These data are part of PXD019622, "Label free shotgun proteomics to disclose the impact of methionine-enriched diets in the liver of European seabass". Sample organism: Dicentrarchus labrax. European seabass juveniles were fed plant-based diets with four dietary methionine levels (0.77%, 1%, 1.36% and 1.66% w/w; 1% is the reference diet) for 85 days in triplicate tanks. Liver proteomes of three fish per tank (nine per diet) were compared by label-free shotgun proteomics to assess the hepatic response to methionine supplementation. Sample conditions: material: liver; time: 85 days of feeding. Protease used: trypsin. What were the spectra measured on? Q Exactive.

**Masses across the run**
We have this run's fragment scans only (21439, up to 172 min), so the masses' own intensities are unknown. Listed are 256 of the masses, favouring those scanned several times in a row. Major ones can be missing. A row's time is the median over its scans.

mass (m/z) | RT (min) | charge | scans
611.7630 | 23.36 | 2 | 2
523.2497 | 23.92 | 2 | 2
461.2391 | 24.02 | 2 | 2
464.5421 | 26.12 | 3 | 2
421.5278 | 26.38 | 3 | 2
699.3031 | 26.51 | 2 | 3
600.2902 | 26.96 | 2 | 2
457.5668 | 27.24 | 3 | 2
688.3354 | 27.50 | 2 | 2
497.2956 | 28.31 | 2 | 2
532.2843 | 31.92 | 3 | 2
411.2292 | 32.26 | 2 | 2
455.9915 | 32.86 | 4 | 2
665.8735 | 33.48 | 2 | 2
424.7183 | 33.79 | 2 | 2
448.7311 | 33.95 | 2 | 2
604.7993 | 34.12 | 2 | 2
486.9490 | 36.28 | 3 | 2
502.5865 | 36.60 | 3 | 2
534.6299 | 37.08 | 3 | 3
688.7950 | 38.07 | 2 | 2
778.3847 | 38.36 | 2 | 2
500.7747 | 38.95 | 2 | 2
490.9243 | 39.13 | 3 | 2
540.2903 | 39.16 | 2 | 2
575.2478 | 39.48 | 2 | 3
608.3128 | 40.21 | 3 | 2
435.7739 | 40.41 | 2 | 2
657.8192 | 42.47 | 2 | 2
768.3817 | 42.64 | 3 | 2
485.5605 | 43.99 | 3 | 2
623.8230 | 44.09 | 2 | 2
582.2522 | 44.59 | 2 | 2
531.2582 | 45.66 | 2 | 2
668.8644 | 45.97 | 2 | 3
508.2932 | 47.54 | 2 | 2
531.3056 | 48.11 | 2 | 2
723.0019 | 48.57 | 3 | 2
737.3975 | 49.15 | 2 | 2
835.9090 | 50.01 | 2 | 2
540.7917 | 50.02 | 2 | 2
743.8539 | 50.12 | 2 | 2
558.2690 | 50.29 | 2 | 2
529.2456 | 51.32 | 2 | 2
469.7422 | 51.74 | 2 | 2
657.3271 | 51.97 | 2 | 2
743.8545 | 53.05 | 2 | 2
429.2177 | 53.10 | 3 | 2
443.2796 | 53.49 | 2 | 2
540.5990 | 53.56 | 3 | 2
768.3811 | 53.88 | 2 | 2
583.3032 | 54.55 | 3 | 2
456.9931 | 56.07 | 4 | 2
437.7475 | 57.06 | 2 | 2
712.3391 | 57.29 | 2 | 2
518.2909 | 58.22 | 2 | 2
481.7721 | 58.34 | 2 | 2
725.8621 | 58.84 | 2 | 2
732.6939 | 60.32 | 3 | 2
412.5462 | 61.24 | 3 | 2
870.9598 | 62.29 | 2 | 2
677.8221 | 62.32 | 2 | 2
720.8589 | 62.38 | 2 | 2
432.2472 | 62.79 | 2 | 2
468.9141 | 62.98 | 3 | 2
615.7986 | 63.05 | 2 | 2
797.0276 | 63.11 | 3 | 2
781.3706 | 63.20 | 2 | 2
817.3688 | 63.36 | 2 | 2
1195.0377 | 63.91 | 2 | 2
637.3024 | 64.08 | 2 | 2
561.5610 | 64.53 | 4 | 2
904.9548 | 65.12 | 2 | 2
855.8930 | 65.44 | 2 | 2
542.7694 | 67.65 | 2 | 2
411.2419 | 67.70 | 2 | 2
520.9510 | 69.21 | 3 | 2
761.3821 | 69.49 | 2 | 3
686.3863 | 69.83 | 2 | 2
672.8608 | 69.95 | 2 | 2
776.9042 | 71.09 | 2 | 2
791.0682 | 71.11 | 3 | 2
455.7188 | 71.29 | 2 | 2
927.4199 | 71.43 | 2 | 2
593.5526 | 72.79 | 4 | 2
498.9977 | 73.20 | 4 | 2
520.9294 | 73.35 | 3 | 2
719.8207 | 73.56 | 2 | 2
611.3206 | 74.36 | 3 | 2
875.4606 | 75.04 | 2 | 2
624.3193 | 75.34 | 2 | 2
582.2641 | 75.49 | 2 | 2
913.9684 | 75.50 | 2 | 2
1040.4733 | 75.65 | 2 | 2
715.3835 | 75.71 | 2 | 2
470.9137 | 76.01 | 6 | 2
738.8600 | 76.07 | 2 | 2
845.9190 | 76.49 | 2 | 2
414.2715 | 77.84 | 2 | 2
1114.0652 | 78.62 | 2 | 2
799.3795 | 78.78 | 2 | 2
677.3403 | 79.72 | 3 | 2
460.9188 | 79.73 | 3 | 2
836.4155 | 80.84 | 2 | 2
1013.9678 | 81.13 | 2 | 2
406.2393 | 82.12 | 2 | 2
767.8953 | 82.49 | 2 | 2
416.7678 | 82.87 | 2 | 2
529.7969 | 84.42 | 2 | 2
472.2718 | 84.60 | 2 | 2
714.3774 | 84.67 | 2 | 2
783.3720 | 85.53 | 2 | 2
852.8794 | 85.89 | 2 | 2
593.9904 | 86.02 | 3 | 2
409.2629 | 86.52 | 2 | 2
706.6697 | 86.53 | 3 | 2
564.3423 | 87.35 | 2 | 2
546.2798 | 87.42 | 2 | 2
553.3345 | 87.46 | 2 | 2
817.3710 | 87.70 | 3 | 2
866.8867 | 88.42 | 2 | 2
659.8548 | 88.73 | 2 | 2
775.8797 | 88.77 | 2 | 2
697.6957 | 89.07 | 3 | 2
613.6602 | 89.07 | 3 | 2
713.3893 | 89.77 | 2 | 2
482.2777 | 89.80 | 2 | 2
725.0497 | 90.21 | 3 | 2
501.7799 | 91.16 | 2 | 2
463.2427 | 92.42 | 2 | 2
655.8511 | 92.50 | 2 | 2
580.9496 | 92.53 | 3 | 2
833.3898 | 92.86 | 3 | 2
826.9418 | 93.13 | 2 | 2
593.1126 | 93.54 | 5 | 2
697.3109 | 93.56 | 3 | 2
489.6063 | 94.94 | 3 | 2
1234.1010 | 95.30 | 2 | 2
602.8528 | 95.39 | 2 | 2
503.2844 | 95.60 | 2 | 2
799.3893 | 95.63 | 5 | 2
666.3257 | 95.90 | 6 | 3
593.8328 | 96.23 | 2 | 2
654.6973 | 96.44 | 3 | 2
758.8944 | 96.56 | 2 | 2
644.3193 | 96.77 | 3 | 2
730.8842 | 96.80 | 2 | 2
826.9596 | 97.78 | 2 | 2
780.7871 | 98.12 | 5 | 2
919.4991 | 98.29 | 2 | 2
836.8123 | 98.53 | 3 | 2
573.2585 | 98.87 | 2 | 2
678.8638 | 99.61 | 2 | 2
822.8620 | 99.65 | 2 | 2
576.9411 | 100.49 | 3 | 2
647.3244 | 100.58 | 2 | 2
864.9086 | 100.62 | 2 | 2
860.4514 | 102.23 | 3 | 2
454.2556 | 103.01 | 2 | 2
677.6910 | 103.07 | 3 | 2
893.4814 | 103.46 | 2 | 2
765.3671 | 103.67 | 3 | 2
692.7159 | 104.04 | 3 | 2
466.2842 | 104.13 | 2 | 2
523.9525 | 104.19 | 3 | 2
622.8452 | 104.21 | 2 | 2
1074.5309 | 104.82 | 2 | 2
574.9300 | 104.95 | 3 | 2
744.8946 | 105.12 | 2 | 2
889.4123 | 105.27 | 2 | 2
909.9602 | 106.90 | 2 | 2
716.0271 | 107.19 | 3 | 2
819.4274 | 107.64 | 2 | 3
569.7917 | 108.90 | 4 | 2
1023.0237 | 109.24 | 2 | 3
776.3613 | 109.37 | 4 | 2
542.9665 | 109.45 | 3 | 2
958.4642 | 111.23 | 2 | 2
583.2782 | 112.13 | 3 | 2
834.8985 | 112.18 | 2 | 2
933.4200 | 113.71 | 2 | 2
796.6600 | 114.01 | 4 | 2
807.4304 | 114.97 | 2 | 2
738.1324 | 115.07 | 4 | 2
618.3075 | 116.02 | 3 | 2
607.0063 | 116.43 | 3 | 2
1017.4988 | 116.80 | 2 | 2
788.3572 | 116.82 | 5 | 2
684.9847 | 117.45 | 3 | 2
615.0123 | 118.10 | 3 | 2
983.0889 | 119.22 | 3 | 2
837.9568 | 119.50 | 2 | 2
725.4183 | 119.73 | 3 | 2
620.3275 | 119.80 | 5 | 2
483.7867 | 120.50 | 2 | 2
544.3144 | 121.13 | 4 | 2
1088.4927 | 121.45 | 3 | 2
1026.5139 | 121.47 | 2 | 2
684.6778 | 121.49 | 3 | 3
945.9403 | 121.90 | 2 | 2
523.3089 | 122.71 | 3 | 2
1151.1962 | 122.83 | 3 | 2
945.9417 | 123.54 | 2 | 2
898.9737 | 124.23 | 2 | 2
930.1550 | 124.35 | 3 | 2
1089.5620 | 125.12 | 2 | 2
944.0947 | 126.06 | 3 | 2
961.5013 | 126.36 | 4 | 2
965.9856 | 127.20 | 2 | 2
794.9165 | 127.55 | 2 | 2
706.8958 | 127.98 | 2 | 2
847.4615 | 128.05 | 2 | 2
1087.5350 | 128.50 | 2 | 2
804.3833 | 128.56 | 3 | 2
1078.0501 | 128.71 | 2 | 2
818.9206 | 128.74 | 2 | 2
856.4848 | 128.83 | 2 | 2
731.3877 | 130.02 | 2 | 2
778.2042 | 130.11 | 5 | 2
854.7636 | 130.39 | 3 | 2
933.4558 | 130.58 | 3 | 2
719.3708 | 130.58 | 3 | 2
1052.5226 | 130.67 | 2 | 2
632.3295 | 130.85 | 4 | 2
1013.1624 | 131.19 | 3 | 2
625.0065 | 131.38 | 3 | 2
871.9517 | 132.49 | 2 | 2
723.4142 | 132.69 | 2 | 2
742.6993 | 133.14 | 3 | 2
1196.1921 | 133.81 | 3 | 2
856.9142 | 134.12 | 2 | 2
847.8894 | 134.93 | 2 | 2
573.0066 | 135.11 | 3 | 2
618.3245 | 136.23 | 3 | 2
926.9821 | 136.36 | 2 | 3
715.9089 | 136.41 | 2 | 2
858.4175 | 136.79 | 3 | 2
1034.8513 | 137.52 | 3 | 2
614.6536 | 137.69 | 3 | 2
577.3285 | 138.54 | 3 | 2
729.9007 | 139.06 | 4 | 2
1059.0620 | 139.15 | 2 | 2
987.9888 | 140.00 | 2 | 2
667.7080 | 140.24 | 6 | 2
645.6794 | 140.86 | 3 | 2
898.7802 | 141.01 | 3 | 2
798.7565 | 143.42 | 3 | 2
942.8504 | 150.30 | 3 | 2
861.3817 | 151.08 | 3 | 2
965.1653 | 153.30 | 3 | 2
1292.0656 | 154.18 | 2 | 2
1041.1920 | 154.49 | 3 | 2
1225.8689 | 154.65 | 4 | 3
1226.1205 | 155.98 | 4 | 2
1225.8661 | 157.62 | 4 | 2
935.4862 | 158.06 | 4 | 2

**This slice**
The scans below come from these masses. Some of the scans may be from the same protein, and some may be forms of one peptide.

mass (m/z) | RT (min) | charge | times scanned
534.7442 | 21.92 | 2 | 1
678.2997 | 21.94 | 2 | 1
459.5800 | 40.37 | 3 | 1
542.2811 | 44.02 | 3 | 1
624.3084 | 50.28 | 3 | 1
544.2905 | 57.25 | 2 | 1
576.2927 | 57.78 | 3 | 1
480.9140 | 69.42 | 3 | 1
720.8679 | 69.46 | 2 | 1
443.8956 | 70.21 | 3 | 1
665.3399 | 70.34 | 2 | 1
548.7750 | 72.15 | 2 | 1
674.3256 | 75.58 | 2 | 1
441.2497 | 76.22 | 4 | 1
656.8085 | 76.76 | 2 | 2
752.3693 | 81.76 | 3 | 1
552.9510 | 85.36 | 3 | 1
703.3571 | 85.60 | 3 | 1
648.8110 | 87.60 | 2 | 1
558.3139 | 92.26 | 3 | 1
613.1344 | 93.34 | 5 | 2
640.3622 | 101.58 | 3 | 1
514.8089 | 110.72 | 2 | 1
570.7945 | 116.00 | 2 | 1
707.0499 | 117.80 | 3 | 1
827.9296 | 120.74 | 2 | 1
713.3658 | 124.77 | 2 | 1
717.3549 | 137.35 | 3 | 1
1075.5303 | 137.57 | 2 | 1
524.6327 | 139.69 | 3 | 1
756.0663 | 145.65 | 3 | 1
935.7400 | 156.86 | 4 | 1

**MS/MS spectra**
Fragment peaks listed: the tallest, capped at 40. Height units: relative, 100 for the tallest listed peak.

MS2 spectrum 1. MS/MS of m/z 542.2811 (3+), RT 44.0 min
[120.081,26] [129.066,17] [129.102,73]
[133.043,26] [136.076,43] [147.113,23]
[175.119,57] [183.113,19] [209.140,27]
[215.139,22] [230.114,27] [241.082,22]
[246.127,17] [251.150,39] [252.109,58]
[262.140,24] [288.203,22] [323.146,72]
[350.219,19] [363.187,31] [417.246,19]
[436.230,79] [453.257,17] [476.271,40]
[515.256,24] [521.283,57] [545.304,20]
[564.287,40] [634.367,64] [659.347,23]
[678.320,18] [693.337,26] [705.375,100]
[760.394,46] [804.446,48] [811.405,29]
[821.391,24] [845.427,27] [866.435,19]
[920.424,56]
Possible sequences:
- NHALQEQVTQLTDK (99%)
From: Early endosome antigen 1 (eea1, A0A8C4NWS6)
Ions assigned: 705.375 [y6] | 436.230 [b4] | 129.102 [y1-H2O] | 323.146 [b3] | 252.109 [b2] | 804.446 [y7] | 564.287 [b5] | 476.271 [y4] | 363.187 [y3] | 693.337 [b6] | 262.140 [y2] | 821.391 [b7] | 147.113 [y1]

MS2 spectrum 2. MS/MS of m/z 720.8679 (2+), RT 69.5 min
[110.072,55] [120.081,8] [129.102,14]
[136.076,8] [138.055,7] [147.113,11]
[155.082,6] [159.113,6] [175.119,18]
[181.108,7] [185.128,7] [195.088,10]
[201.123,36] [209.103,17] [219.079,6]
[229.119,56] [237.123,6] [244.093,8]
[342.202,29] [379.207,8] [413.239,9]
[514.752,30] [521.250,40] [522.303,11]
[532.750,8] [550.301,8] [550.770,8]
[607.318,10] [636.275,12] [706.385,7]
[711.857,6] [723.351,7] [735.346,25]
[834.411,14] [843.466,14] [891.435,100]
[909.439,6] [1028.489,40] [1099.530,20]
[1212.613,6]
Possible sequences:
- DLLAHGVVDNMTR (99%)
From: Leukocyte elastase inhibitor (ILEU, E6ZI89)
Ions assigned: 891.435 [y8] | 229.119 [b2] | 110.072 [H immonium] | 521.250 [y4] | 1028.489 [y9] | 201.123 [a2] | 514.752 [y9²⁺] | 342.202 [b3] | 735.346 [y6] | 1099.530 [y10] | 175.119 [y1] | 209.103 [int. AH] | 834.411 [y7] | 636.275 [y5] | 522.303 [a5] | 607.318 [b6] | 195.088 [int. HG] | 413.239 [b4] | 379.207 [int. LAHG] | 550.301 [b5] | 706.385 [b7] | 181.108 [int. AH-CO] | 185.128 [int. LA] | 1212.613 [y11] | 711.857 [prec-H2O²⁺]

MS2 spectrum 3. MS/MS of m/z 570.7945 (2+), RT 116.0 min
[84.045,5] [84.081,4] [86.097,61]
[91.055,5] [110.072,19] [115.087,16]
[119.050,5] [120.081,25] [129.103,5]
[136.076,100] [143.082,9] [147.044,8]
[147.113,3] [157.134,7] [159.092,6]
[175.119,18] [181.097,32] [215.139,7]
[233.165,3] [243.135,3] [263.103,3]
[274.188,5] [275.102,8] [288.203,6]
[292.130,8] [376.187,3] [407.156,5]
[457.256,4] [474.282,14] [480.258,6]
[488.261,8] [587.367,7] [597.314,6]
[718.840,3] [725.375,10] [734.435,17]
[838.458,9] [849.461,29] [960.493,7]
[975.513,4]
Possible sequences:
- YQDFLWLR (99%)
From: Sorting nexin 7 (snx7, A0A8C4GGB5)
Ions assigned: 136.076 [Y immonium] | 86.097 [L/I immonium] | 849.461 [y6] | 120.081 [F immonium] | 175.119 [y1] | 734.435 [y5] | 474.282 [y3] | 275.102 [b2-NH3] | 292.130 [b2] | 587.367 [y4] | 960.493 [y7-NH3] | 159.092 [W immonium] | 480.258 [y7-H2O²⁺] | 288.203 [y2] | 407.156 [b3] | 84.045 [Q-NH3 immonium] | 457.256 [y3-NH3] | 376.187 [int. DFL] | 263.103 [int. DF]
Likely interfering peptide: AALEDSFHLQQFFR [z=3] - 143.082 [b2] | 597.314 [y4] | 725.375 [y5] | 838.458 [y6] | 975.513 [y7]

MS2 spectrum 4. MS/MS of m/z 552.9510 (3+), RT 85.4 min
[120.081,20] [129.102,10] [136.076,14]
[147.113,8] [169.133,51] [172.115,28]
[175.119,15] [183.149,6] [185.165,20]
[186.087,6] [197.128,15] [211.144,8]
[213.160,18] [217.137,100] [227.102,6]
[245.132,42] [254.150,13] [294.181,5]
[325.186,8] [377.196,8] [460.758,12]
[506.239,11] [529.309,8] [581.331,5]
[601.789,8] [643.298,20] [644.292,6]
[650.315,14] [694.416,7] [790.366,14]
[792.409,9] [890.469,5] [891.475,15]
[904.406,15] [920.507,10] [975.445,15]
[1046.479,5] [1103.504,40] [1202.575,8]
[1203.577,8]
Possible sequences:
- MILPVGAANFHEAMR (99%)
From: Beta-enolase (A0A8C4E093)
Ions assigned: 217.137 [a2] | 169.133 [int. PV-CO] | 245.132 [b2] | 1103.504 [y10] | 120.081 [F immonium] | 643.298 [y5] | 904.406 [y7] | 197.128 [int. PV] | 175.119 [y1] | 975.445 [y8] | 790.366 [y6] | 650.315 [y12²⁺] | 254.150 [int. PVG] | 506.239 [y4] | 377.196 [y3] | 1203.577 [y11+i] | 211.144 [int. LP] | 325.186 [int. PVGA] | 1202.575 [y11] | 601.789 [y11²⁺] | 183.149 [int. LP-CO] | 186.087 [int. AN] | 1046.479 [y9]

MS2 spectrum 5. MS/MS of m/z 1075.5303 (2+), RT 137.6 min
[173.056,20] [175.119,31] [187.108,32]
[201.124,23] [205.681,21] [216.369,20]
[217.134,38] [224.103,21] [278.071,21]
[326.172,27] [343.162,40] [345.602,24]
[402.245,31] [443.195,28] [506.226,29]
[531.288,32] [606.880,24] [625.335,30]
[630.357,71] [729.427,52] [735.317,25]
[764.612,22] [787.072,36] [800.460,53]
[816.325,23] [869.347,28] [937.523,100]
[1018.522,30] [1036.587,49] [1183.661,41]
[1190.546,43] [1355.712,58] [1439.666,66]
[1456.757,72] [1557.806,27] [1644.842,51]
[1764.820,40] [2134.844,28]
Possible sequences:
- DLGGYSTTGDFVHAVVENLR (99%)
From: Isocitrate dehydrogenase [NAD] subunit, mitochondrial (IDH3B, E6ZG05)
Ions assigned: 937.523 [y8] | 1456.757 [y13] | 630.357 [y5] | 1355.712 [y12] | 800.460 [y7] | 729.427 [y6] | 1644.842 [y15] | 1036.587 [y9] | 1183.661 [y10] | 343.162 [b4] | 531.288 [y4] | 175.119 [y1] | 402.245 [y3] | 506.226 [b5] | 1557.806 [y14] | 201.124 [a2] | 173.056 [int. GD]

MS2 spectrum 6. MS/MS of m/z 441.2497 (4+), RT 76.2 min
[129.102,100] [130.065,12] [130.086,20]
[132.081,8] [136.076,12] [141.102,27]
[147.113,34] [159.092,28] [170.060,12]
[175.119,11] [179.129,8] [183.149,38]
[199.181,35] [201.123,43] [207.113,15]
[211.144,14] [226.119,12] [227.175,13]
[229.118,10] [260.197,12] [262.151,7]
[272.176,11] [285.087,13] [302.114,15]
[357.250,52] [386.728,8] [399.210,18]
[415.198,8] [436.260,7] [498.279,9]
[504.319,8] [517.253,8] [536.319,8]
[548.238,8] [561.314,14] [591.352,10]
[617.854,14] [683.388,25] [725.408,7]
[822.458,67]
Possible sequences:
- IWDILGNKPNLVHSR (99%)
From: Periodic tryptophan protein 1 homolog (pwp1, A0A8P4K5F5)
Ions assigned: 822.458 [y7] | 159.092 [W immonium] | 399.210 [y3] | 561.314 [y10²⁺] | 617.854 [y11²⁺] | 175.119 [y1] | 272.176 [a2] | 498.279 [y4] | 415.198 [b3] | 262.151 [y2] | 725.408 [y6]

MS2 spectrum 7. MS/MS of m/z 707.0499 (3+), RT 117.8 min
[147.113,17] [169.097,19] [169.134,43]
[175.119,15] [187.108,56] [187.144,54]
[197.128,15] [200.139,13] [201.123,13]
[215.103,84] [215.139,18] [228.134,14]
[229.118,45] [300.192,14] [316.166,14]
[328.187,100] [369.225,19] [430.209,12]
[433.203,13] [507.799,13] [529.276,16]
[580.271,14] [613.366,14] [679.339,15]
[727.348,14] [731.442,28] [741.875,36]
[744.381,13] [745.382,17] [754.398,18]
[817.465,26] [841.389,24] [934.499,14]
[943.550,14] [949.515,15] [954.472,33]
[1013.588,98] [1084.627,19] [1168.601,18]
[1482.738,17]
Possible sequences:
- DVILPVPAFNVINGGSHAGNK (90%)
From: Beta-enolase (A0A8C4E093)
Ions assigned: 328.187 [b3] | 215.103 [b2] | 187.108 [a2] | 741.875 [y15²⁺] | 954.472 [y10] | 841.389 [y9] | 147.113 [y1] | 1482.738 [y15] | 529.276 [int. PAFNV] | 727.348 [y8] | 316.166 [int. PAF] | 300.192 [a3] | 430.209 [int. PAFN]

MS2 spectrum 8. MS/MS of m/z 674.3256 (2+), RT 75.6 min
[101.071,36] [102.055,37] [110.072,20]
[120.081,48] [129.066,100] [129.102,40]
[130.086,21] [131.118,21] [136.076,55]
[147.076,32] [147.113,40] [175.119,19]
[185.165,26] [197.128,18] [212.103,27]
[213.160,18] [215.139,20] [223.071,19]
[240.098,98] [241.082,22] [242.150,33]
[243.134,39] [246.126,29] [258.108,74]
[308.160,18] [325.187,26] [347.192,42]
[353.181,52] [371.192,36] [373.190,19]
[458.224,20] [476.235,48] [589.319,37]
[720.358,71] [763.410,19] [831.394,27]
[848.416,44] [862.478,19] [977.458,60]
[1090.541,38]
Possible sequences:
- EQLEQMIEAEK (99%)
From: Early endosome antigen 1 (eea1, A0A8C4NWS6)
Ions assigned: 240.098 [b2-H2O] | 258.108 [b2] | 720.358 [y6] | 977.458 [y8] | 353.181 [b3-H2O] | 476.235 [y4] | 848.416 [y7] | 347.192 [y3] | 129.102 [y1-H2O] | 147.113 [y1] | 243.134 [int. LE] | 1090.541 [y9] | 102.055 [a1] | 589.319 [y5] | 371.192 [b3] | 101.071 [Q immonium] | 242.150 [int. QL] | 831.394 [y7-NH3] | 241.082 [b2-NH3] | 130.086 [y1-NH3] | 458.224 [y4-H2O] | 215.139 [int. LE-CO] | 373.190 [int. QMI]

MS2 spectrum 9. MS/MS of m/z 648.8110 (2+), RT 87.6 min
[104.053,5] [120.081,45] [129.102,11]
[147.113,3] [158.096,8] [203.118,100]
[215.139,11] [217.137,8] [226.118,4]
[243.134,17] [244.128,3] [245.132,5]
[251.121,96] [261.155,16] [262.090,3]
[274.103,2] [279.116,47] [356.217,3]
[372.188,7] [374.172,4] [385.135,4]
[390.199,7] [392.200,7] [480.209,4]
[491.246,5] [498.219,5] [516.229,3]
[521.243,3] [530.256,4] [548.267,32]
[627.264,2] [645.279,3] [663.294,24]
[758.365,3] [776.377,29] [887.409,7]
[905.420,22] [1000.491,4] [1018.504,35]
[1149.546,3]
Possible sequences:
- FMLELDGTENK (99%)
From: Beta-enolase (A0A8C4E093)
Ions assigned: 251.121 [a2] | 279.116 [b2] | 120.081 [F immonium] | 1018.504 [y9] | 548.267 [y5] | 776.377 [y7] | 663.294 [y6] | 905.420 [y8] | 243.134 [int. LE] | 261.155 [y2] | 129.102 [y1-H2O] | 215.139 [int. LE-CO] | 217.137 [int. ML-CO] | 372.188 [y3-H2O] | 887.409 [y8-H2O] | 392.200 [b3] | 390.199 [y3] | 104.053 [M immonium] | 245.132 [int. ML] | 491.246 [y4] | 374.172 [int. MLE] | 530.256 [y5-H2O] | 1000.491 [y9-H2O] | 521.243 [b4] | 244.128 [y2-NH3] | 356.217 [int. LEL] | 758.365 [y7-H2O] | 645.279 [y6-H2O] | 1149.546 [y10] | 147.113 [y1] | 274.103 [int. DGT]

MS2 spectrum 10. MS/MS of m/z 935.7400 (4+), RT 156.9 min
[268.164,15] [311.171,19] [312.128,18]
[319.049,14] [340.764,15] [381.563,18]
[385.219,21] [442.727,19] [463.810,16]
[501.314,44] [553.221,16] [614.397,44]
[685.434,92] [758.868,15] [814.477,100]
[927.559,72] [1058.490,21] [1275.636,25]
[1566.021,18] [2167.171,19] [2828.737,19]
Possible sequences: none found

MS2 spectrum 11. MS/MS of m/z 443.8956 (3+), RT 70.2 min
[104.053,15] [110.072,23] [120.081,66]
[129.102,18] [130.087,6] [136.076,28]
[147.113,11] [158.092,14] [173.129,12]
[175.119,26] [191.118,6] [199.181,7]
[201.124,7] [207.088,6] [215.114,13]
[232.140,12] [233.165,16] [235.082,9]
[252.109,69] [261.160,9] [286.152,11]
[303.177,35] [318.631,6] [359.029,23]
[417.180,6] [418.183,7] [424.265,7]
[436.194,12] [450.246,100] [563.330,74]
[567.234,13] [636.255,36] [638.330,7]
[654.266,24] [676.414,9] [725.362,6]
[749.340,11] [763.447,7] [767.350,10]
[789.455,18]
Possible sequences:
- HNPSMSILFAGR (99%)
From: Leukocyte elastase inhibitor (ILEU, E6ZI89)
Ions assigned: 450.246 [y4] | 563.330 [y5] | 252.109 [b2] | 120.081 [F immonium] | 636.255 [b6-H2O] | 303.177 [y3] | 175.119 [y1] | 654.266 [b6] | 110.072 [H immonium] | 233.165 [int. LF-CO] | 104.053 [M immonium] | 158.092 [y1-NH3] | 215.114 [y2-NH3] | 567.234 [b5] | 173.129 [int. SI-CO] | 436.194 [b4] | 232.140 [y2] | 749.340 [b7-H2O] | 286.152 [y3-NH3] | 767.350 [b7] | 235.082 [b2-NH3] | 261.160 [int. LF] | 676.414 [y6] | 201.124 [int. SI] | 418.183 [b4-H2O] | 763.447 [y7] | 318.631 [b6-H2O²⁺]

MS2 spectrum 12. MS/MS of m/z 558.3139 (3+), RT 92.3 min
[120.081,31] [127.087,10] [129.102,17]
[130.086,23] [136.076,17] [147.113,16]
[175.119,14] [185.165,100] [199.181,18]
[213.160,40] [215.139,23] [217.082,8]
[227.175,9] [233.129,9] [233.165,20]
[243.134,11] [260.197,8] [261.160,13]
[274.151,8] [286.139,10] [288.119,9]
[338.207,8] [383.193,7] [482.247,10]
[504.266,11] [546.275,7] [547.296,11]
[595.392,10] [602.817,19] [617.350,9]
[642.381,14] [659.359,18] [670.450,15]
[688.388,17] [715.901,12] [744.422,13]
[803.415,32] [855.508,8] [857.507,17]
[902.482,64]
Possible sequences:
- ELLLLQSTLDSERR (99%)
From: Rho-associated protein kinase (rock1, A0A8C4ERE8)
Ions assigned: 215.139 [a2] | 602.817 [y10²⁺] | 659.359 [y11²⁺] | 175.119 [y1] | 715.901 [y12²⁺] | 547.296 [y4] | 243.134 [b2] | 482.247 [y8²⁺] | 274.151 [y4²⁺] | 338.207 [b3-H2O] | 546.275 [y9²⁺]

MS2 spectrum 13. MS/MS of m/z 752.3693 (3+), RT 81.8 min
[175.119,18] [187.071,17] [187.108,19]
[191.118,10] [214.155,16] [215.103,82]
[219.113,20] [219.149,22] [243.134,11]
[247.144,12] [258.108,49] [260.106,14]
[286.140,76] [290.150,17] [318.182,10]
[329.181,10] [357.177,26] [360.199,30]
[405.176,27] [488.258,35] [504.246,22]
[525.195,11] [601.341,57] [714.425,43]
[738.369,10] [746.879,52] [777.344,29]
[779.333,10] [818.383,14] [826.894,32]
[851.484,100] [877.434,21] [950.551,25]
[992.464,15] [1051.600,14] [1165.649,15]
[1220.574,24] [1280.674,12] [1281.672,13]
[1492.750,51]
Possible sequences:
- VDAAFVC[Carbamidomethyl]PDDNTVHIIQGQR (99%)
From: Hemopexin (hpxb, A0A8C4HWD1)
Ions assigned: 851.484 [y7] | 215.103 [b2] | 286.140 [b3] | 601.341 [y5] | 746.879 [y13²⁺] | 1492.750 [y13] | 258.108 [int. DAA] | 714.425 [y6] | 488.258 [y4] | 826.894 [y14²⁺] | 360.199 [y3] | 405.176 [int. DAAF] | 357.177 [b4] | 950.551 [y8] | 504.246 [b5] | 219.149 [int. FV-CO] | 219.113 [int. AF] | 187.108 [a2] | 175.119 [y1] | 290.150 [int. AAF] | 187.071 [int. DA] | 1165.649 [y10] | 260.106 [int. VC[Carbamidomethyl]] | 818.383 [y14-NH3²⁺] | 1051.600 [y9] | 1281.672 [y11+i] | 1280.674 [y11] | 247.144 [int. FV] | 329.181 [a4] | 318.182 [int. AFV] | 738.369 [y13-NH3²⁺] | 191.118 [int. AF-CO]

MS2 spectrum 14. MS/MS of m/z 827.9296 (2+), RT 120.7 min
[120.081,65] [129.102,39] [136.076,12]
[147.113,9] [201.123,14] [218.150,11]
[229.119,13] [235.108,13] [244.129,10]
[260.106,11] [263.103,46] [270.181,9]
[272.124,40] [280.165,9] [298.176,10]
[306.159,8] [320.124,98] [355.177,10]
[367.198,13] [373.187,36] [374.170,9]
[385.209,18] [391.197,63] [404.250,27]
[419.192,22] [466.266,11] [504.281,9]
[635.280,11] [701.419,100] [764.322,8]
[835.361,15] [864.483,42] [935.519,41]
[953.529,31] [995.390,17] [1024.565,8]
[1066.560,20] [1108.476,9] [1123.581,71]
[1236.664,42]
Possible sequences:
- FDGVLGMAYPSISVAK (99%)
From: Peptidase A1 domain-containing protein (napsa, A0A8C4DUY8)
Ions assigned: 701.419 [y7] | 320.124 [b3] | 1123.581 [y11] | 120.081 [F immonium] | 391.197 [a4] | 263.103 [b2] | 1236.664 [y12] | 864.483 [y8] | 935.519 [y9] | 272.124 [int. DGV] | 129.102 [y1-H2O] | 373.187 [int. LGMA] | 404.250 [y4] | 419.192 [b4] | 1066.560 [y10] | 385.209 [int. DGVL] | 201.123 [y2-NH3] | 235.108 [a2] | 136.076 [Y immonium] | 218.150 [y2] | 260.106 [int. GMA] | 298.176 [int. PSI] | 280.165 [int. PSI-H2O] | 147.113 [y1] | 270.181 [int. GVL]

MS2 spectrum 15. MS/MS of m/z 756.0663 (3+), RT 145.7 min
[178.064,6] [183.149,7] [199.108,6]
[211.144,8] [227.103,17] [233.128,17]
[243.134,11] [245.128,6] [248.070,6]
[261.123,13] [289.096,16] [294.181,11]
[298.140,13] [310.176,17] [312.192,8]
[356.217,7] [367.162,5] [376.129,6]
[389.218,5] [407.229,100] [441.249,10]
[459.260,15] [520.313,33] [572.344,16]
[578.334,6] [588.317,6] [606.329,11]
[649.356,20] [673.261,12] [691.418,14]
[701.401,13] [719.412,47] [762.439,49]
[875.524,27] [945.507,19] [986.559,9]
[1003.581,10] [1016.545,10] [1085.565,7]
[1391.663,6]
Possible sequences:
- FPLTFIPEASC[Carbamidomethyl]QILELPYK (99%)
From: Leukocyte elastase inhibitor (ILEU, E6ZI89)
Ions assigned: 407.229 [y3] | 762.439 [y6] | 719.412 [b6] | 520.313 [y4] | 875.524 [y7] | 649.356 [y5] | 945.507 [b8] | 227.103 [int. PE] | 233.128 [int. PY-CO] | 310.176 [y2] | 572.344 [int. PLTFI] | 289.096 [int. C[Carbamidomethyl]Q] | 459.260 [b4] | 691.418 [a6] | 298.140 [int. PEA] | 261.123 [int. PY] | 701.401 [b6-H2O] | 673.261 [int. PEASC[Carbamidomethyl]Q] | 606.329 [b5] | 243.134 [int. LE] | 294.181 [int. PLT-H2O] | 1003.581 [y8] | 1016.545 [b9] | 441.249 [b4-H2O] | 986.559 [y8-NH3] | 211.144 [int. PL] | 312.192 [int. PLT] | 183.149 [int. PL-CO] | 1085.565 [b10-H2O] | 356.217 [int. ILE] | 578.334 [a5] | 588.317 [b5-H2O] | 376.129 [int. SC[Carbamidomethyl]Q] | 248.070 [int. SC[Carbamidomethyl]] | 1391.663 [b12] | 245.128 [b2] | 199.108 [int. PE-CO] | 389.218 [y3-H2O]

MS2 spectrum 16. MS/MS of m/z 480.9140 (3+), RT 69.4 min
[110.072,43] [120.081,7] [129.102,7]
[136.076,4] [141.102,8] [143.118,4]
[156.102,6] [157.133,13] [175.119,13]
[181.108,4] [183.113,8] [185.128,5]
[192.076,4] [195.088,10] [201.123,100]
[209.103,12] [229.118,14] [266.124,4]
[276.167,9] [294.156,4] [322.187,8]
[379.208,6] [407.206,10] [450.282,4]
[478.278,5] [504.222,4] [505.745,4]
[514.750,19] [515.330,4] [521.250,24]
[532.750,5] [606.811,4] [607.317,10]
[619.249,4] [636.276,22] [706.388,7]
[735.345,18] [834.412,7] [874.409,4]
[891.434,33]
Same neutral mass as scan 2, at another charge and at about the same time. The peaks in common include that scan's b7, y1, y4, y5, y6, y7, y8 and y9²⁺.
Possible sequences:
- DLLAHGVVDNMTR (99%)
From: Leukocyte elastase inhibitor (ILEU, E6ZI89)
Ions assigned: 201.123 [a2] | 110.072 [H immonium] | 891.434 [y8] | 521.250 [y4] | 636.276 [y5] | 514.750 [y9²⁺] | 735.345 [y6] | 229.118 [b2] | 157.133 [int. LA-CO] | 175.119 [y1] | 209.103 [int. AH] | 407.206 [y3] | 607.317 [b6] | 195.088 [int. HG] | 276.167 [y2] | 322.187 [int. LAH] | 706.388 [b7] | 834.412 [y7] | 379.208 [int. LAHG] | 185.128 [int. LA] | 606.811 [y11²⁺] | 294.156 [int. HGV] | 874.409 [y8-NH3] | 181.108 [int. AH-CO] | 266.124 [int. AHG] | 619.249 [y5-NH3] | 505.745 [y9-H2O²⁺] | 504.222 [y4-NH3]

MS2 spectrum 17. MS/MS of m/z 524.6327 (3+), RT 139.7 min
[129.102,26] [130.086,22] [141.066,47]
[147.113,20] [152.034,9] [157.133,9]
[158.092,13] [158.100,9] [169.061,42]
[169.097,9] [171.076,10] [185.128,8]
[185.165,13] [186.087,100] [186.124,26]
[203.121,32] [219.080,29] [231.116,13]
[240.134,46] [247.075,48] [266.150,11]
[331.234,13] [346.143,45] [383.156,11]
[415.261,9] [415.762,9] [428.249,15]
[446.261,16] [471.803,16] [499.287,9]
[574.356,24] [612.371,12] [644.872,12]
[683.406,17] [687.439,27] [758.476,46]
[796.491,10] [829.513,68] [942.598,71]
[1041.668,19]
Possible sequences:
- ANVDMVLAALKDALK (99%)
From: Alanine--glyoxylate aminotransferase (A0A8C4I0Z6)
Ions assigned: 186.087 [b2] | 942.598 [y9] | 829.513 [y8] | 247.075 [int. DM] | 758.476 [y7] | 346.143 [int. VDM] | 169.061 [b2-NH3] | 203.121 [int. MV-CO] | 219.080 [int. DM-CO] | 687.439 [y6] | 129.102 [y1-H2O] | 574.356 [y5] | 130.086 [y1-NH3] | 147.113 [y1] | 1041.668 [y10] | 446.261 [y4] | 471.803 [y9²⁺] | 428.249 [y4-H2O] | 231.116 [int. MV] | 158.092 [a2] | 331.234 [y3] | 383.156 [b4-NH3] | 157.133 [int. LA-CO] | 415.762 [y8²⁺+i] | 415.261 [y8²⁺] | 185.128 [int. LA]

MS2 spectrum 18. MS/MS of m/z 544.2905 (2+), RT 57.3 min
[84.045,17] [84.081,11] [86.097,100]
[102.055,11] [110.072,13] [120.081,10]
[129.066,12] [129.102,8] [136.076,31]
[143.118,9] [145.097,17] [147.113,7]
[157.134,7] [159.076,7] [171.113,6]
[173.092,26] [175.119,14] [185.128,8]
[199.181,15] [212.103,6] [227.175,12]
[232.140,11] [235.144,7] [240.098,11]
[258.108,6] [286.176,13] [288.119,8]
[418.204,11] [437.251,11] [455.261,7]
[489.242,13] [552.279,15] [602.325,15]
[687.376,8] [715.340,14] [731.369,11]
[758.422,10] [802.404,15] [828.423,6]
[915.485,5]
Possible sequences:
- TALAELAGEGR (99%)
From: Transmembrane protein 109 (tmem109, A0A8P4GAE9)
Ions assigned: 86.097 [L/I immonium] | 173.092 [b2] | 145.097 [a2] | 84.045 [E-H2O immonium] | 802.404 [y8] | 602.325 [y6] | 175.119 [y1] | 489.242 [y5] | 286.176 [b3] | 129.066 [int. AG] | 102.055 [E immonium] | 418.204 [y4] | 731.369 [y7] | 232.140 [y2] | 185.128 [int. AL] | 157.134 [int. AL-CO] | 915.485 [y9]
Likely interfering peptide: EQIYDVYR [z=2] - 258.108 [b2] | 437.251 [y3] | 552.279 [y4] | 715.340 [y5] | 828.423 [y6]

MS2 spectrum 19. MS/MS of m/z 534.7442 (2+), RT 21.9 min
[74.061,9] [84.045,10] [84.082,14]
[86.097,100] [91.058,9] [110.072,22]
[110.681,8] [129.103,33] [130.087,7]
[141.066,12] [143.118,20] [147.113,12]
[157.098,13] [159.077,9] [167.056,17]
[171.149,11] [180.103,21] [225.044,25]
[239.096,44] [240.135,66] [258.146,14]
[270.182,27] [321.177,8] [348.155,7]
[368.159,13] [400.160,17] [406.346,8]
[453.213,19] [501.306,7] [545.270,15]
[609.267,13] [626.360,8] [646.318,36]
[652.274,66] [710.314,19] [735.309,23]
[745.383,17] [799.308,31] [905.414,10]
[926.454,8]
Possible sequences:
- VGLM[Oxidation]GC[Carbamidomethyl]NSSK (99%)
From: Alanine--glyoxylate aminotransferase (A0A8C4I0Z6)
Ions assigned: 86.097 [L/I immonium] | 652.274 [y6] | 129.103 [a2] | 799.308 [y7] | 270.182 [b3] | 735.309 [y7-CH4SO] | 400.160 [y7²⁺] | 84.082 [K-NH3 immonium] | 157.098 [b2] | 368.159 [y7-CH4SO²⁺] | 147.113 [y1] | 905.414 [y9-CH4SO] | 321.177 [y3] | 130.087 [y1-NH3]

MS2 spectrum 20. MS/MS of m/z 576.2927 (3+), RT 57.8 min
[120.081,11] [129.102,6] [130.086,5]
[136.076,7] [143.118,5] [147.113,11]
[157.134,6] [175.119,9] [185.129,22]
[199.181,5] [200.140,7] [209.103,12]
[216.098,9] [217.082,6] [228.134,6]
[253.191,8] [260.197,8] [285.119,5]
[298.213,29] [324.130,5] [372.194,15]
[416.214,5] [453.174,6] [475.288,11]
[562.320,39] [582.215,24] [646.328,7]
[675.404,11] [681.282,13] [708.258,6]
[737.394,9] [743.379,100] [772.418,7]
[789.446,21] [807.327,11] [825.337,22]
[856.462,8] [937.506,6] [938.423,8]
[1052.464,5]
Possible sequences:
- AHDEEVSGLNLSSQIK (99%)
From: Periodic tryptophan protein 1 homolog (pwp1, A0A8P4K5F5)
Ions assigned: 562.320 [y5] | 582.215 [b5] | 825.337 [b8] | 789.446 [y7] | 681.282 [b6] | 209.103 [b2] | 807.327 [b8-H2O] | 147.113 [y1] | 675.404 [y6] | 475.288 [y4] | 216.098 [int. SQ] | 260.197 [y2] | 938.423 [b9] | 200.140 [int. LN-CO] | 772.418 [y7-NH3] | 453.174 [b4] | 129.102 [y1-H2O] | 228.134 [int. LN] | 1052.464 [b10] | 130.086 [y1-NH3] | 324.130 [b3] | 416.214 [int. LSSQ]

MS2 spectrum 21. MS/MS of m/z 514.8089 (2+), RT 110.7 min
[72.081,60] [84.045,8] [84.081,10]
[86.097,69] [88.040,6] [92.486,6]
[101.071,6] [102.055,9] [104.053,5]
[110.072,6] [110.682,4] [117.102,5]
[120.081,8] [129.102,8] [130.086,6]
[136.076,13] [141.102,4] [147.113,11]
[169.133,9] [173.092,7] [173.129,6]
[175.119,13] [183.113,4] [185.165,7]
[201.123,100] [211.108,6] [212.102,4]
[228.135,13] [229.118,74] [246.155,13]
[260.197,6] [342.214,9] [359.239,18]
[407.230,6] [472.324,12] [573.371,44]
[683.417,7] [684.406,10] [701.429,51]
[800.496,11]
Possible sequences:
- DLVQTILAR (99%)
From: AP complex subunit sigma (ap1s2, A0A8C4IC46)
Ions assigned: 201.123 [a2] | 229.118 [b2] | 86.097 [L/I immonium] | 72.081 [V immonium] | 701.429 [y6] | 573.371 [y5] | 359.239 [y3] | 175.119 [y1] | 228.135 [int. VQ] | 246.155 [y2] | 472.324 [y4] | 800.496 [y7] | 684.406 [y6-NH3] | 342.214 [y3-NH3] | 84.045 [Q-NH3 immonium] | 683.417 [y6-H2O] | 211.108 [b2-H2O] | 101.071 [Q immonium] | 88.040 [a1]

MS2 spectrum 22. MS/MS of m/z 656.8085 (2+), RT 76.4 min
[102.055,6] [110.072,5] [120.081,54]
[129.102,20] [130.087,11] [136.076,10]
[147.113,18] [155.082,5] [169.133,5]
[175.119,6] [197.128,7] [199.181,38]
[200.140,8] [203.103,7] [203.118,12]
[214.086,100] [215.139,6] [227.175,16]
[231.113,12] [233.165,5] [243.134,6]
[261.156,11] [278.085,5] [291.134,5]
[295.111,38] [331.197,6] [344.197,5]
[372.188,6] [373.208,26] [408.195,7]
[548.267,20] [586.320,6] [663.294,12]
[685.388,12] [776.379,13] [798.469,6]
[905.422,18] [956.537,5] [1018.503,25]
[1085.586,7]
Against scan 9, the neutral mass is about 15.99 Da heavier. The peaks in common include that scan's y1, y2, y5, y6, y7, y8 and y9. Moved by the same mass: that scan's b2 to 295.111, b3 to 408.195.
Possible sequences:
- FM[Oxidation]LELDGTENK (99%)
From: Beta-enolase (A0A8C4E093)
Ions assigned: 120.081 [F immonium] | 295.111 [b2] | 1018.503 [y9] | 548.267 [y5] | 129.102 [y1-H2O] | 147.113 [y1] | 905.422 [y8] | 776.379 [y7] | 231.113 [b2-CH4SO] | 663.294 [y6] | 261.156 [y2] | 130.087 [y1-NH3] | 408.195 [b3] | 372.188 [y3-H2O] | 586.320 [b5-CH4SO] | 102.055 [E immonium] | 344.197 [b3-CH4SO]

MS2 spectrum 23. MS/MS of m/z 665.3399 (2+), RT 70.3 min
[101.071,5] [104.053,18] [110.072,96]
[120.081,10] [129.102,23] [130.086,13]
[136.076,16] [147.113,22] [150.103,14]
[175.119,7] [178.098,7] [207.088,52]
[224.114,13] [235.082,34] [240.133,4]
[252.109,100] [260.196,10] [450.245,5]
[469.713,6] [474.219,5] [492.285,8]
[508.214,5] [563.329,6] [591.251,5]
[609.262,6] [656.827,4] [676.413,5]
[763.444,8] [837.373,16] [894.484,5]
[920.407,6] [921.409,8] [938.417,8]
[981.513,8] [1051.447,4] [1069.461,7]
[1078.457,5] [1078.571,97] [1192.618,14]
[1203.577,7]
The same neutral mass as scan 11, at another charge and at about the same time. The peaks in common include scan 11's b2, y1, y4, y5, y6 and y7.
Possible sequences:
- HNPSMSILFAGR (99%)
From: Leukocyte elastase inhibitor (ILEU, E6ZI89)
Ions assigned: 252.109 [b2] | 1078.571 [y10] | 110.072 [H immonium] | 235.082 [b2-NH3] | 104.053 [M immonium] | 1192.618 [y11] | 224.114 [a2] | 120.081 [F immonium] | 981.513 [y9] | 763.444 [y7] | 175.119 [y1] | 563.329 [y5] | 676.413 [y6] | 894.484 [y8] | 450.245 [y4] | 656.827 [prec-NH3²⁺]

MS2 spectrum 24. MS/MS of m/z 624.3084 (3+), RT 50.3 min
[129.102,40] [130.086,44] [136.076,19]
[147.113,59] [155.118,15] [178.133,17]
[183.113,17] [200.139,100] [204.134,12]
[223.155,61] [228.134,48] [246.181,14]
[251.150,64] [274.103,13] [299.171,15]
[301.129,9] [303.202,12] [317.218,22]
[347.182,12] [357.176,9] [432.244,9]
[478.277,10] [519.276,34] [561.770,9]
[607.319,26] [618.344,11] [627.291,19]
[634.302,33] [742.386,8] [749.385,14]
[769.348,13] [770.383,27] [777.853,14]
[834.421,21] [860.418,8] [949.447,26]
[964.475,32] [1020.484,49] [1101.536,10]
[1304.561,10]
Possible sequences:
- HLNLEYHSQMVSDAVK (99%)
From: Isocitrate dehydrogenase [NAD] subunit, mitochondrial (IDH3B, E6ZG05)
Ions assigned: 200.139 [int. LN-CO] | 251.150 [b2] | 223.155 [a2] | 147.113 [y1] | 228.134 [int. LN] | 130.086 [y1-NH3] | 129.102 [y1-H2O] | 519.276 [y5] | 964.475 [y9] | 770.383 [b6] | 607.319 [b5] | 317.218 [y3] | 136.076 [Y immonium] | 627.291 [b10²⁺] | 246.181 [y2] | 777.853 [b13²⁺] | 749.385 [y7] | 274.103 [int. SDA] | 347.182 [b3-H2O] | 618.344 [y6] | 478.277 [b4] | 1101.536 [y10] | 357.176 [int. NLE] | 301.129 [int. YH] | 561.770 [b9²⁺] | 432.244 [y4] | 742.386 [a6] | 860.418 [y8-NH3]

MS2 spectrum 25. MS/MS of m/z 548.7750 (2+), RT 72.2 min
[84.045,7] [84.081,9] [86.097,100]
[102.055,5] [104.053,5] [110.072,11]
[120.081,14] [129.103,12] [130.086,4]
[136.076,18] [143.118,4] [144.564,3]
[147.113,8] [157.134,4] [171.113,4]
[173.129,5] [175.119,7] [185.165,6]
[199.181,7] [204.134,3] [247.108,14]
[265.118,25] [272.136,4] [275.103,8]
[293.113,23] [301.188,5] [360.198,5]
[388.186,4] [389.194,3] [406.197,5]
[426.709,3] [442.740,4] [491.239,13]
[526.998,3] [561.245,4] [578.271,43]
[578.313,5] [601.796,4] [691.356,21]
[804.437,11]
Possible sequences:
- EYLLSMANR (99%)
From: peptidylprolyl isomerase (ppig, A0A8P4K803)
Ions assigned: 86.097 [L/I immonium] | 578.271 [y5] | 265.118 [a2] | 293.113 [b2] | 691.356 [y6] | 136.076 [Y immonium] | 491.239 [y4] | 804.437 [y7] | 275.103 [b2-H2O] | 175.119 [y1] | 84.045 [E-H2O immonium] | 360.198 [y3] | 104.053 [M immonium] | 406.197 [b3] | 102.055 [a1] | 272.136 [y2-NH3] | 561.245 [y5-NH3] | 388.186 [b3-H2O]

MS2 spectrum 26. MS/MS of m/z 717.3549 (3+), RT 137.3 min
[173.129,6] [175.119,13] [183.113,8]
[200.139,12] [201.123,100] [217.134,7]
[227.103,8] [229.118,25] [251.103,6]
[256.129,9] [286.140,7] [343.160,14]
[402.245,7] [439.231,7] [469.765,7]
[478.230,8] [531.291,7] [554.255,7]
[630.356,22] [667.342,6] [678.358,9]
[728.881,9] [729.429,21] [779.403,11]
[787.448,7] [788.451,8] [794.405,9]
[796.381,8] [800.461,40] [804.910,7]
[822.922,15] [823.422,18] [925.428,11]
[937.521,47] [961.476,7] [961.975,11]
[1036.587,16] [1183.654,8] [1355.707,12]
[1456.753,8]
The same neutral mass as scan 5, in a different charge state and at about the same time. Recurring here: that scan's y5, y6, y7, y8, y9, y10, y12 and y13.
Possible sequences:
- DLGGYSTTGDFVHAVVENLR (99%)
From: Isocitrate dehydrogenase [NAD] subunit, mitochondrial (IDH3B, E6ZG05)
Ions assigned: 201.123 [a2] | 937.521 [y8] | 800.461 [y7] | 229.118 [b2] | 630.356 [y5] | 729.429 [y6] | 823.422 [y15²⁺+i] | 1036.587 [y9] | 822.922 [y15²⁺] | 343.160 [b4] | 175.119 [y1] | 1355.707 [y12] | 779.403 [y14²⁺] | 961.975 [y18²⁺+i] | 678.358 [y12²⁺] | 728.881 [y13²⁺] | 1183.654 [y10] | 1456.753 [y13] | 531.291 [y4] | 402.245 [y3] | 961.476 [y18²⁺] | 286.140 [b3] | 251.103 [int. YS]

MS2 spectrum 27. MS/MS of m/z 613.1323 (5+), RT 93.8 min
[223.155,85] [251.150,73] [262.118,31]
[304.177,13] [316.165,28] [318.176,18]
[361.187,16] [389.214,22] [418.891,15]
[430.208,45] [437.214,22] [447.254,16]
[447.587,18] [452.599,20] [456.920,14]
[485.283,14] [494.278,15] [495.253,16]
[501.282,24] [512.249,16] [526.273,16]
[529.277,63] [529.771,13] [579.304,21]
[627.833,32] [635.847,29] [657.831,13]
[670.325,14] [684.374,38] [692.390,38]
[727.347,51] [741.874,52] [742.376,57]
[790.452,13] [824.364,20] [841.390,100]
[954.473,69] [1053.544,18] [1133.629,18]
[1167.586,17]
Compared with scan 7, the neutral mass is about 942.50 Da heavier. The peaks in common include that scan's y8, y9, y10 and y15²⁺.
Possible sequences:
- HIADLAGHKDVILPVPAFNVINGGSHAGNK (99%)
From: Beta-enolase (A0A8C4E093)
Ions assigned: 841.390 [y9] | 223.155 [a2] | 251.150 [b2] | 954.473 [y10] | 529.277 [int. PAFNV] | 742.376 [y15²⁺+i] | 741.874 [y15²⁺] | 727.347 [y8] | 430.208 [int. PAFN] | 692.390 [b13²⁺] | 262.118 [int. FN] | 635.847 [b12²⁺] | 316.165 [int. PAF] | 389.214 [y4] | 437.214 [b4] | 579.304 [b11²⁺] | 824.364 [y9-NH3] | 1053.544 [y11] | 318.176 [y3] | 1167.586 [y12] | 526.273 [y5] | 361.187 [int. FNV] | 494.278 [b14³⁺] | 670.325 [y7] | 529.771 [b10²⁺] | 790.452 [b15²⁺] | 657.831 [y13²⁺] | 304.177 [b3-H2O]

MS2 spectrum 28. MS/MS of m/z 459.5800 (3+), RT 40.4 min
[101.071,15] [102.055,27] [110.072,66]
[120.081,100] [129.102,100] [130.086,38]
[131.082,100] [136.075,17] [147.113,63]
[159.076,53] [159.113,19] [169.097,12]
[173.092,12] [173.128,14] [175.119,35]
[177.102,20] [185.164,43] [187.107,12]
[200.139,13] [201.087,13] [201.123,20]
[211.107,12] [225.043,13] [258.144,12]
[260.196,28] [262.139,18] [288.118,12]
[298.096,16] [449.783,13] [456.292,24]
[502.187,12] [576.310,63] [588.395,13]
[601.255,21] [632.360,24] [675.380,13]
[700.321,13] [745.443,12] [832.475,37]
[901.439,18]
Possible sequences:
- SAEASVSLLEKDK (99%)
From: Rho-associated protein kinase (rock1, A0A8C4ERE8)
Ions assigned: 129.102 [y1-H2O] | 131.082 [a2] | 147.113 [y1] | 159.076 [b2] | 130.086 [y1-NH3] | 832.475 [y7] | 102.055 [E immonium] | 632.360 [y5] | 262.139 [y2] | 258.144 [int. ASV] | 288.118 [b3] | 187.107 [y3-NH3²⁺] | 745.443 [y6]

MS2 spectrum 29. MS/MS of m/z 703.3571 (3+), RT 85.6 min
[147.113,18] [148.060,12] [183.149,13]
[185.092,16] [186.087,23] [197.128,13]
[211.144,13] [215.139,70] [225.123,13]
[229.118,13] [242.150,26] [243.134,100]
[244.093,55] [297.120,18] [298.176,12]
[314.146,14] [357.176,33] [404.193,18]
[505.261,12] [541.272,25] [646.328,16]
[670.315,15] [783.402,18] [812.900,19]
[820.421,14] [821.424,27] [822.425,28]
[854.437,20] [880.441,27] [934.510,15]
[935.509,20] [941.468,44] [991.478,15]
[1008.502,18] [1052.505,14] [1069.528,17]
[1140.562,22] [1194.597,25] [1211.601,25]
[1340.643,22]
Possible sequences:
- LELQGQVEAAQSALEHEQK (99%)
From: Early endosome antigen 1 (eea1, A0A8C4NWS6)
Ions assigned: 243.134 [b2] | 215.139 [a2] | 941.468 [y8] | 357.176 [int. QVE] | 880.441 [b8-NH3] | 242.150 [int. LQ] | 1211.601 [y11] | 541.272 [y4] | 186.087 [int. QG] | 1140.562 [y10] | 1340.643 [y12] | 854.437 [y7] | 812.900 [y15²⁺] | 783.402 [y6] | 147.113 [y1] | 1069.528 [y9] | 670.315 [y5] | 1052.505 [y9-NH3] | 314.146 [int. QGQ] | 229.118 [int. VE] | 225.123 [b2-H2O]
Likely interfering peptide: LPSVQFEVADATK [z=2] - 211.144 [b2] | 298.176 [b3] | 505.261 [y5] | 1008.502 [y9] | 1194.597 [y11]

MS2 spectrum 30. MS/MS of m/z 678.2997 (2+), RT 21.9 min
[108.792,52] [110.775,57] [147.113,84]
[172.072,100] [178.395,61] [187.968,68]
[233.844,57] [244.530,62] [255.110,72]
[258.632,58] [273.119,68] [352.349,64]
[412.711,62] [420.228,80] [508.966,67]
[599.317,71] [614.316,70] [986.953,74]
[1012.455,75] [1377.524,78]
Possible sequences:
- GNTATQM[Oxidation]SEC[Carbamidomethyl]LK (90%)
From: Leukocyte elastase inhibitor (ILEU, E6ZI89)
Ions assigned: 172.072 [b2] | 147.113 [y1] | 420.228 [y3] | 1012.455 [y8] | 255.110 [b3-H2O] | 273.119 [b3]

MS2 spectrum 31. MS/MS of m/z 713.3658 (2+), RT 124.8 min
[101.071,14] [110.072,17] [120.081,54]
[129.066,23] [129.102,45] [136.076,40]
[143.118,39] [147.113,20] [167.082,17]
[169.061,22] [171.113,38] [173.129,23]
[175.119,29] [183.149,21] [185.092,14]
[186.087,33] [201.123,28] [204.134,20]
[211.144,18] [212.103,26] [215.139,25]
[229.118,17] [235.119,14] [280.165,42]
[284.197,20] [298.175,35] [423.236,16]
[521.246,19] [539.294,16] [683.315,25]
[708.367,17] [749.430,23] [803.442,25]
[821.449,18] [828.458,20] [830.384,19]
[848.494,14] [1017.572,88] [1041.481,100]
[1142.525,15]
Possible sequences:
- GILTPNFMEFTR (99%)
From: ATP-dependent (S)-NAD(P)H-hydrate dehydratase (naxd, A0A8P4G1N8)
Ions assigned: 1041.481 [y8] | 120.081 [F immonium] | 143.118 [a2] | 171.113 [b2] | 175.119 [y1] | 683.315 [y5] | 284.197 [b3] | 521.246 [y8²⁺] | 830.384 [y6] | 423.236 [y3] | 1142.525 [y9]

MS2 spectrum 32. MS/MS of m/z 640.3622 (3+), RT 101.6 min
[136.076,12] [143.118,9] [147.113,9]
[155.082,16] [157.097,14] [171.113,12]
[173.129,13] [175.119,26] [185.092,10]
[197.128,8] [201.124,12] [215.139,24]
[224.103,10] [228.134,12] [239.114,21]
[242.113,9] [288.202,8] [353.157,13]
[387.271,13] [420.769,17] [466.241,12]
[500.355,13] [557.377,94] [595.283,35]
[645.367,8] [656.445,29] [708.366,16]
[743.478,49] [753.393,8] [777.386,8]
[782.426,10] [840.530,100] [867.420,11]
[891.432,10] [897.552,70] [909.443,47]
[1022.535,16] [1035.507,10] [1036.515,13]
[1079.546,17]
Possible sequences:
- THNLEISGGLGPSVGLVLR (99%)
From: Alanine--glyoxylate aminotransferase (A0A8C4I0Z6)
Ions assigned: 840.530 [y8] | 557.377 [y5] | 897.552 [y9] | 743.478 [y7] | 909.443 [b9] | 595.283 [b5] | 656.445 [y6] | 175.119 [y1] | 239.114 [b2] | 1079.546 [b11] | 420.769 [y8²⁺] | 708.366 [b6] | 1022.535 [b10] | 155.082 [int. GP] | 157.097 [int. VG] | 387.271 [y3] | 500.355 [y4] | 173.129 [int. IS-CO] | 353.157 [b3] | 201.124 [int. IS] | 228.134 [int. NL] | 171.113 [int. GL] | 466.241 [b4] | 224.103 [int. GPS-H2O] | 185.092 [int. PS] | 891.432 [b9-H2O] | 242.113 [int. GPS] | 143.118 [int. GL-CO] | 288.202 [y2] | 777.386 [b7-H2O]

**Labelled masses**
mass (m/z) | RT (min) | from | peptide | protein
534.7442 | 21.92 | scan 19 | VGLM[Oxidation]GC[Carbamidomethyl]NSSK | Alanine--glyoxylate aminotransferase (A0A8C4I0Z6)
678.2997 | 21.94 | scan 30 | GNTATQM[Oxidation]SEC[Carbamidomethyl]LK | ILEU
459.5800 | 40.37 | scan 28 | SAEASVSLLEKDK | rock1
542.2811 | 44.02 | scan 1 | NHALQEQVTQLTDK | eea1
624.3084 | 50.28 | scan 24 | HLNLEYHSQMVSDAVK | IDH3B
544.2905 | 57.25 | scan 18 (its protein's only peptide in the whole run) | TALAELAGEGR | tmem109 (rests on one peptide)
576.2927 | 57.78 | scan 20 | AHDEEVSGLNLSSQIK | pwp1
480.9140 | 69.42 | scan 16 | DLLAHGVVDNMTR | ILEU
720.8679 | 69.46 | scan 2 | DLLAHGVVDNMTR | ILEU
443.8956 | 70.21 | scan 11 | HNPSMSILFAGR | ILEU
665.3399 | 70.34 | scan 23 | HNPSMSILFAGR | ILEU
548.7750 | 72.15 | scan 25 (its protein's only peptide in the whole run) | EYLLSMANR | ppig (rests on one peptide)
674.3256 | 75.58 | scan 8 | EQLEQMIEAEK | eea1
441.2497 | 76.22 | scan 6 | IWDILGNKPNLVHSR | pwp1
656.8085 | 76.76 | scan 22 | FM[Oxidation]LELDGTENK | Beta-enolase (A0A8C4E093)
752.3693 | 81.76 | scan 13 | VDAAFVC[Carbamidomethyl]PDDNTVHIIQGQR | hpxb
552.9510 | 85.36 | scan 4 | MILPVGAANFHEAMR | Beta-enolase (A0A8C4E093)
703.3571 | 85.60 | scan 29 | LELQGQVEAAQSALEHEQK | eea1
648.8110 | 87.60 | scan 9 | FMLELDGTENK | Beta-enolase (A0A8C4E093)
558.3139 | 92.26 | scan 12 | ELLLLQSTLDSERR | rock1
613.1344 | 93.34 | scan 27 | HIADLAGHKDVILPVPAFNVINGGSHAGNK | Beta-enolase (A0A8C4E093)
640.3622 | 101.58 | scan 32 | THNLEISGGLGPSVGLVLR | Alanine--glyoxylate aminotransferase (A0A8C4I0Z6)
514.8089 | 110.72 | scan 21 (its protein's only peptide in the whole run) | DLVQTILAR | ap1s2 (rests on one peptide)
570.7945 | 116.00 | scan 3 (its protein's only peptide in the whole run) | YQDFLWLR | snx7 (rests on one peptide)
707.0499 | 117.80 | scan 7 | DVILPVPAFNVINGGSHAGNK | Beta-enolase (A0A8C4E093)
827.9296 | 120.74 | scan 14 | FDGVLGMAYPSISVAK | napsa
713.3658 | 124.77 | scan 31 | GILTPNFMEFTR | naxd
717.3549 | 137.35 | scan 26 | DLGGYSTTGDFVHAVVENLR | IDH3B
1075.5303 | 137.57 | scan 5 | DLGGYSTTGDFVHAVVENLR | IDH3B
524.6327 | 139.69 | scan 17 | ANVDMVLAALKDALK | Alanine--glyoxylate aminotransferase (A0A8C4I0Z6)
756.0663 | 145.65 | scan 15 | FPLTFIPEASC[Carbamidomethyl]QILELPYK | ILEU
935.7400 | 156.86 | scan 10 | not assigned | -

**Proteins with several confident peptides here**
- Scans 1, 8 and 29: 3 peptides of Early endosome antigen 1 (eea1, A0A8C4NWS6). These scans cover residues 559-572, 906-916 and 1162-1180 of its 1400 residues.
- Scans 2, 11, 15, 16, 23 and 30: 4 peptides of Leukocyte elastase inhibitor (ILEU, E6ZI89). These scans cover residues 51-62, 150-162, 208-226 and 368-379 of its 384 residues.
- Scans 4, 7, 9, 22 and 27: 4 peptides of Beta-enolase (A0A8C4E093). These scans cover residues 120-130, 160-189 and 196-210 of its 478 residues.
- Scans 5, 24 and 26: 2 peptides of Isocitrate dehydrogenase [NAD] subunit, mitochondrial (IDH3B, E6ZG05). These scans cover residues 335-350 and 362-381 of its 386 residues.
- Scans 6 and 20: 2 peptides of Periodic tryptophan protein 1 homolog (pwp1, A0A8P4K5F5). These scans cover residues 378-393 and 407-421 of its 491 residues.
- Scans 12 and 28: 2 peptides of Rho-associated protein kinase (rock1, A0A8C4ERE8). These scans cover residues 481-493 and 607-620 of its 1381 residues.
- Scans 17, 19 and 32: 3 peptides of Alanine--glyoxylate aminotransferase (A0A8C4I0Z6). These scans cover residues 369-412 of its 419 residues.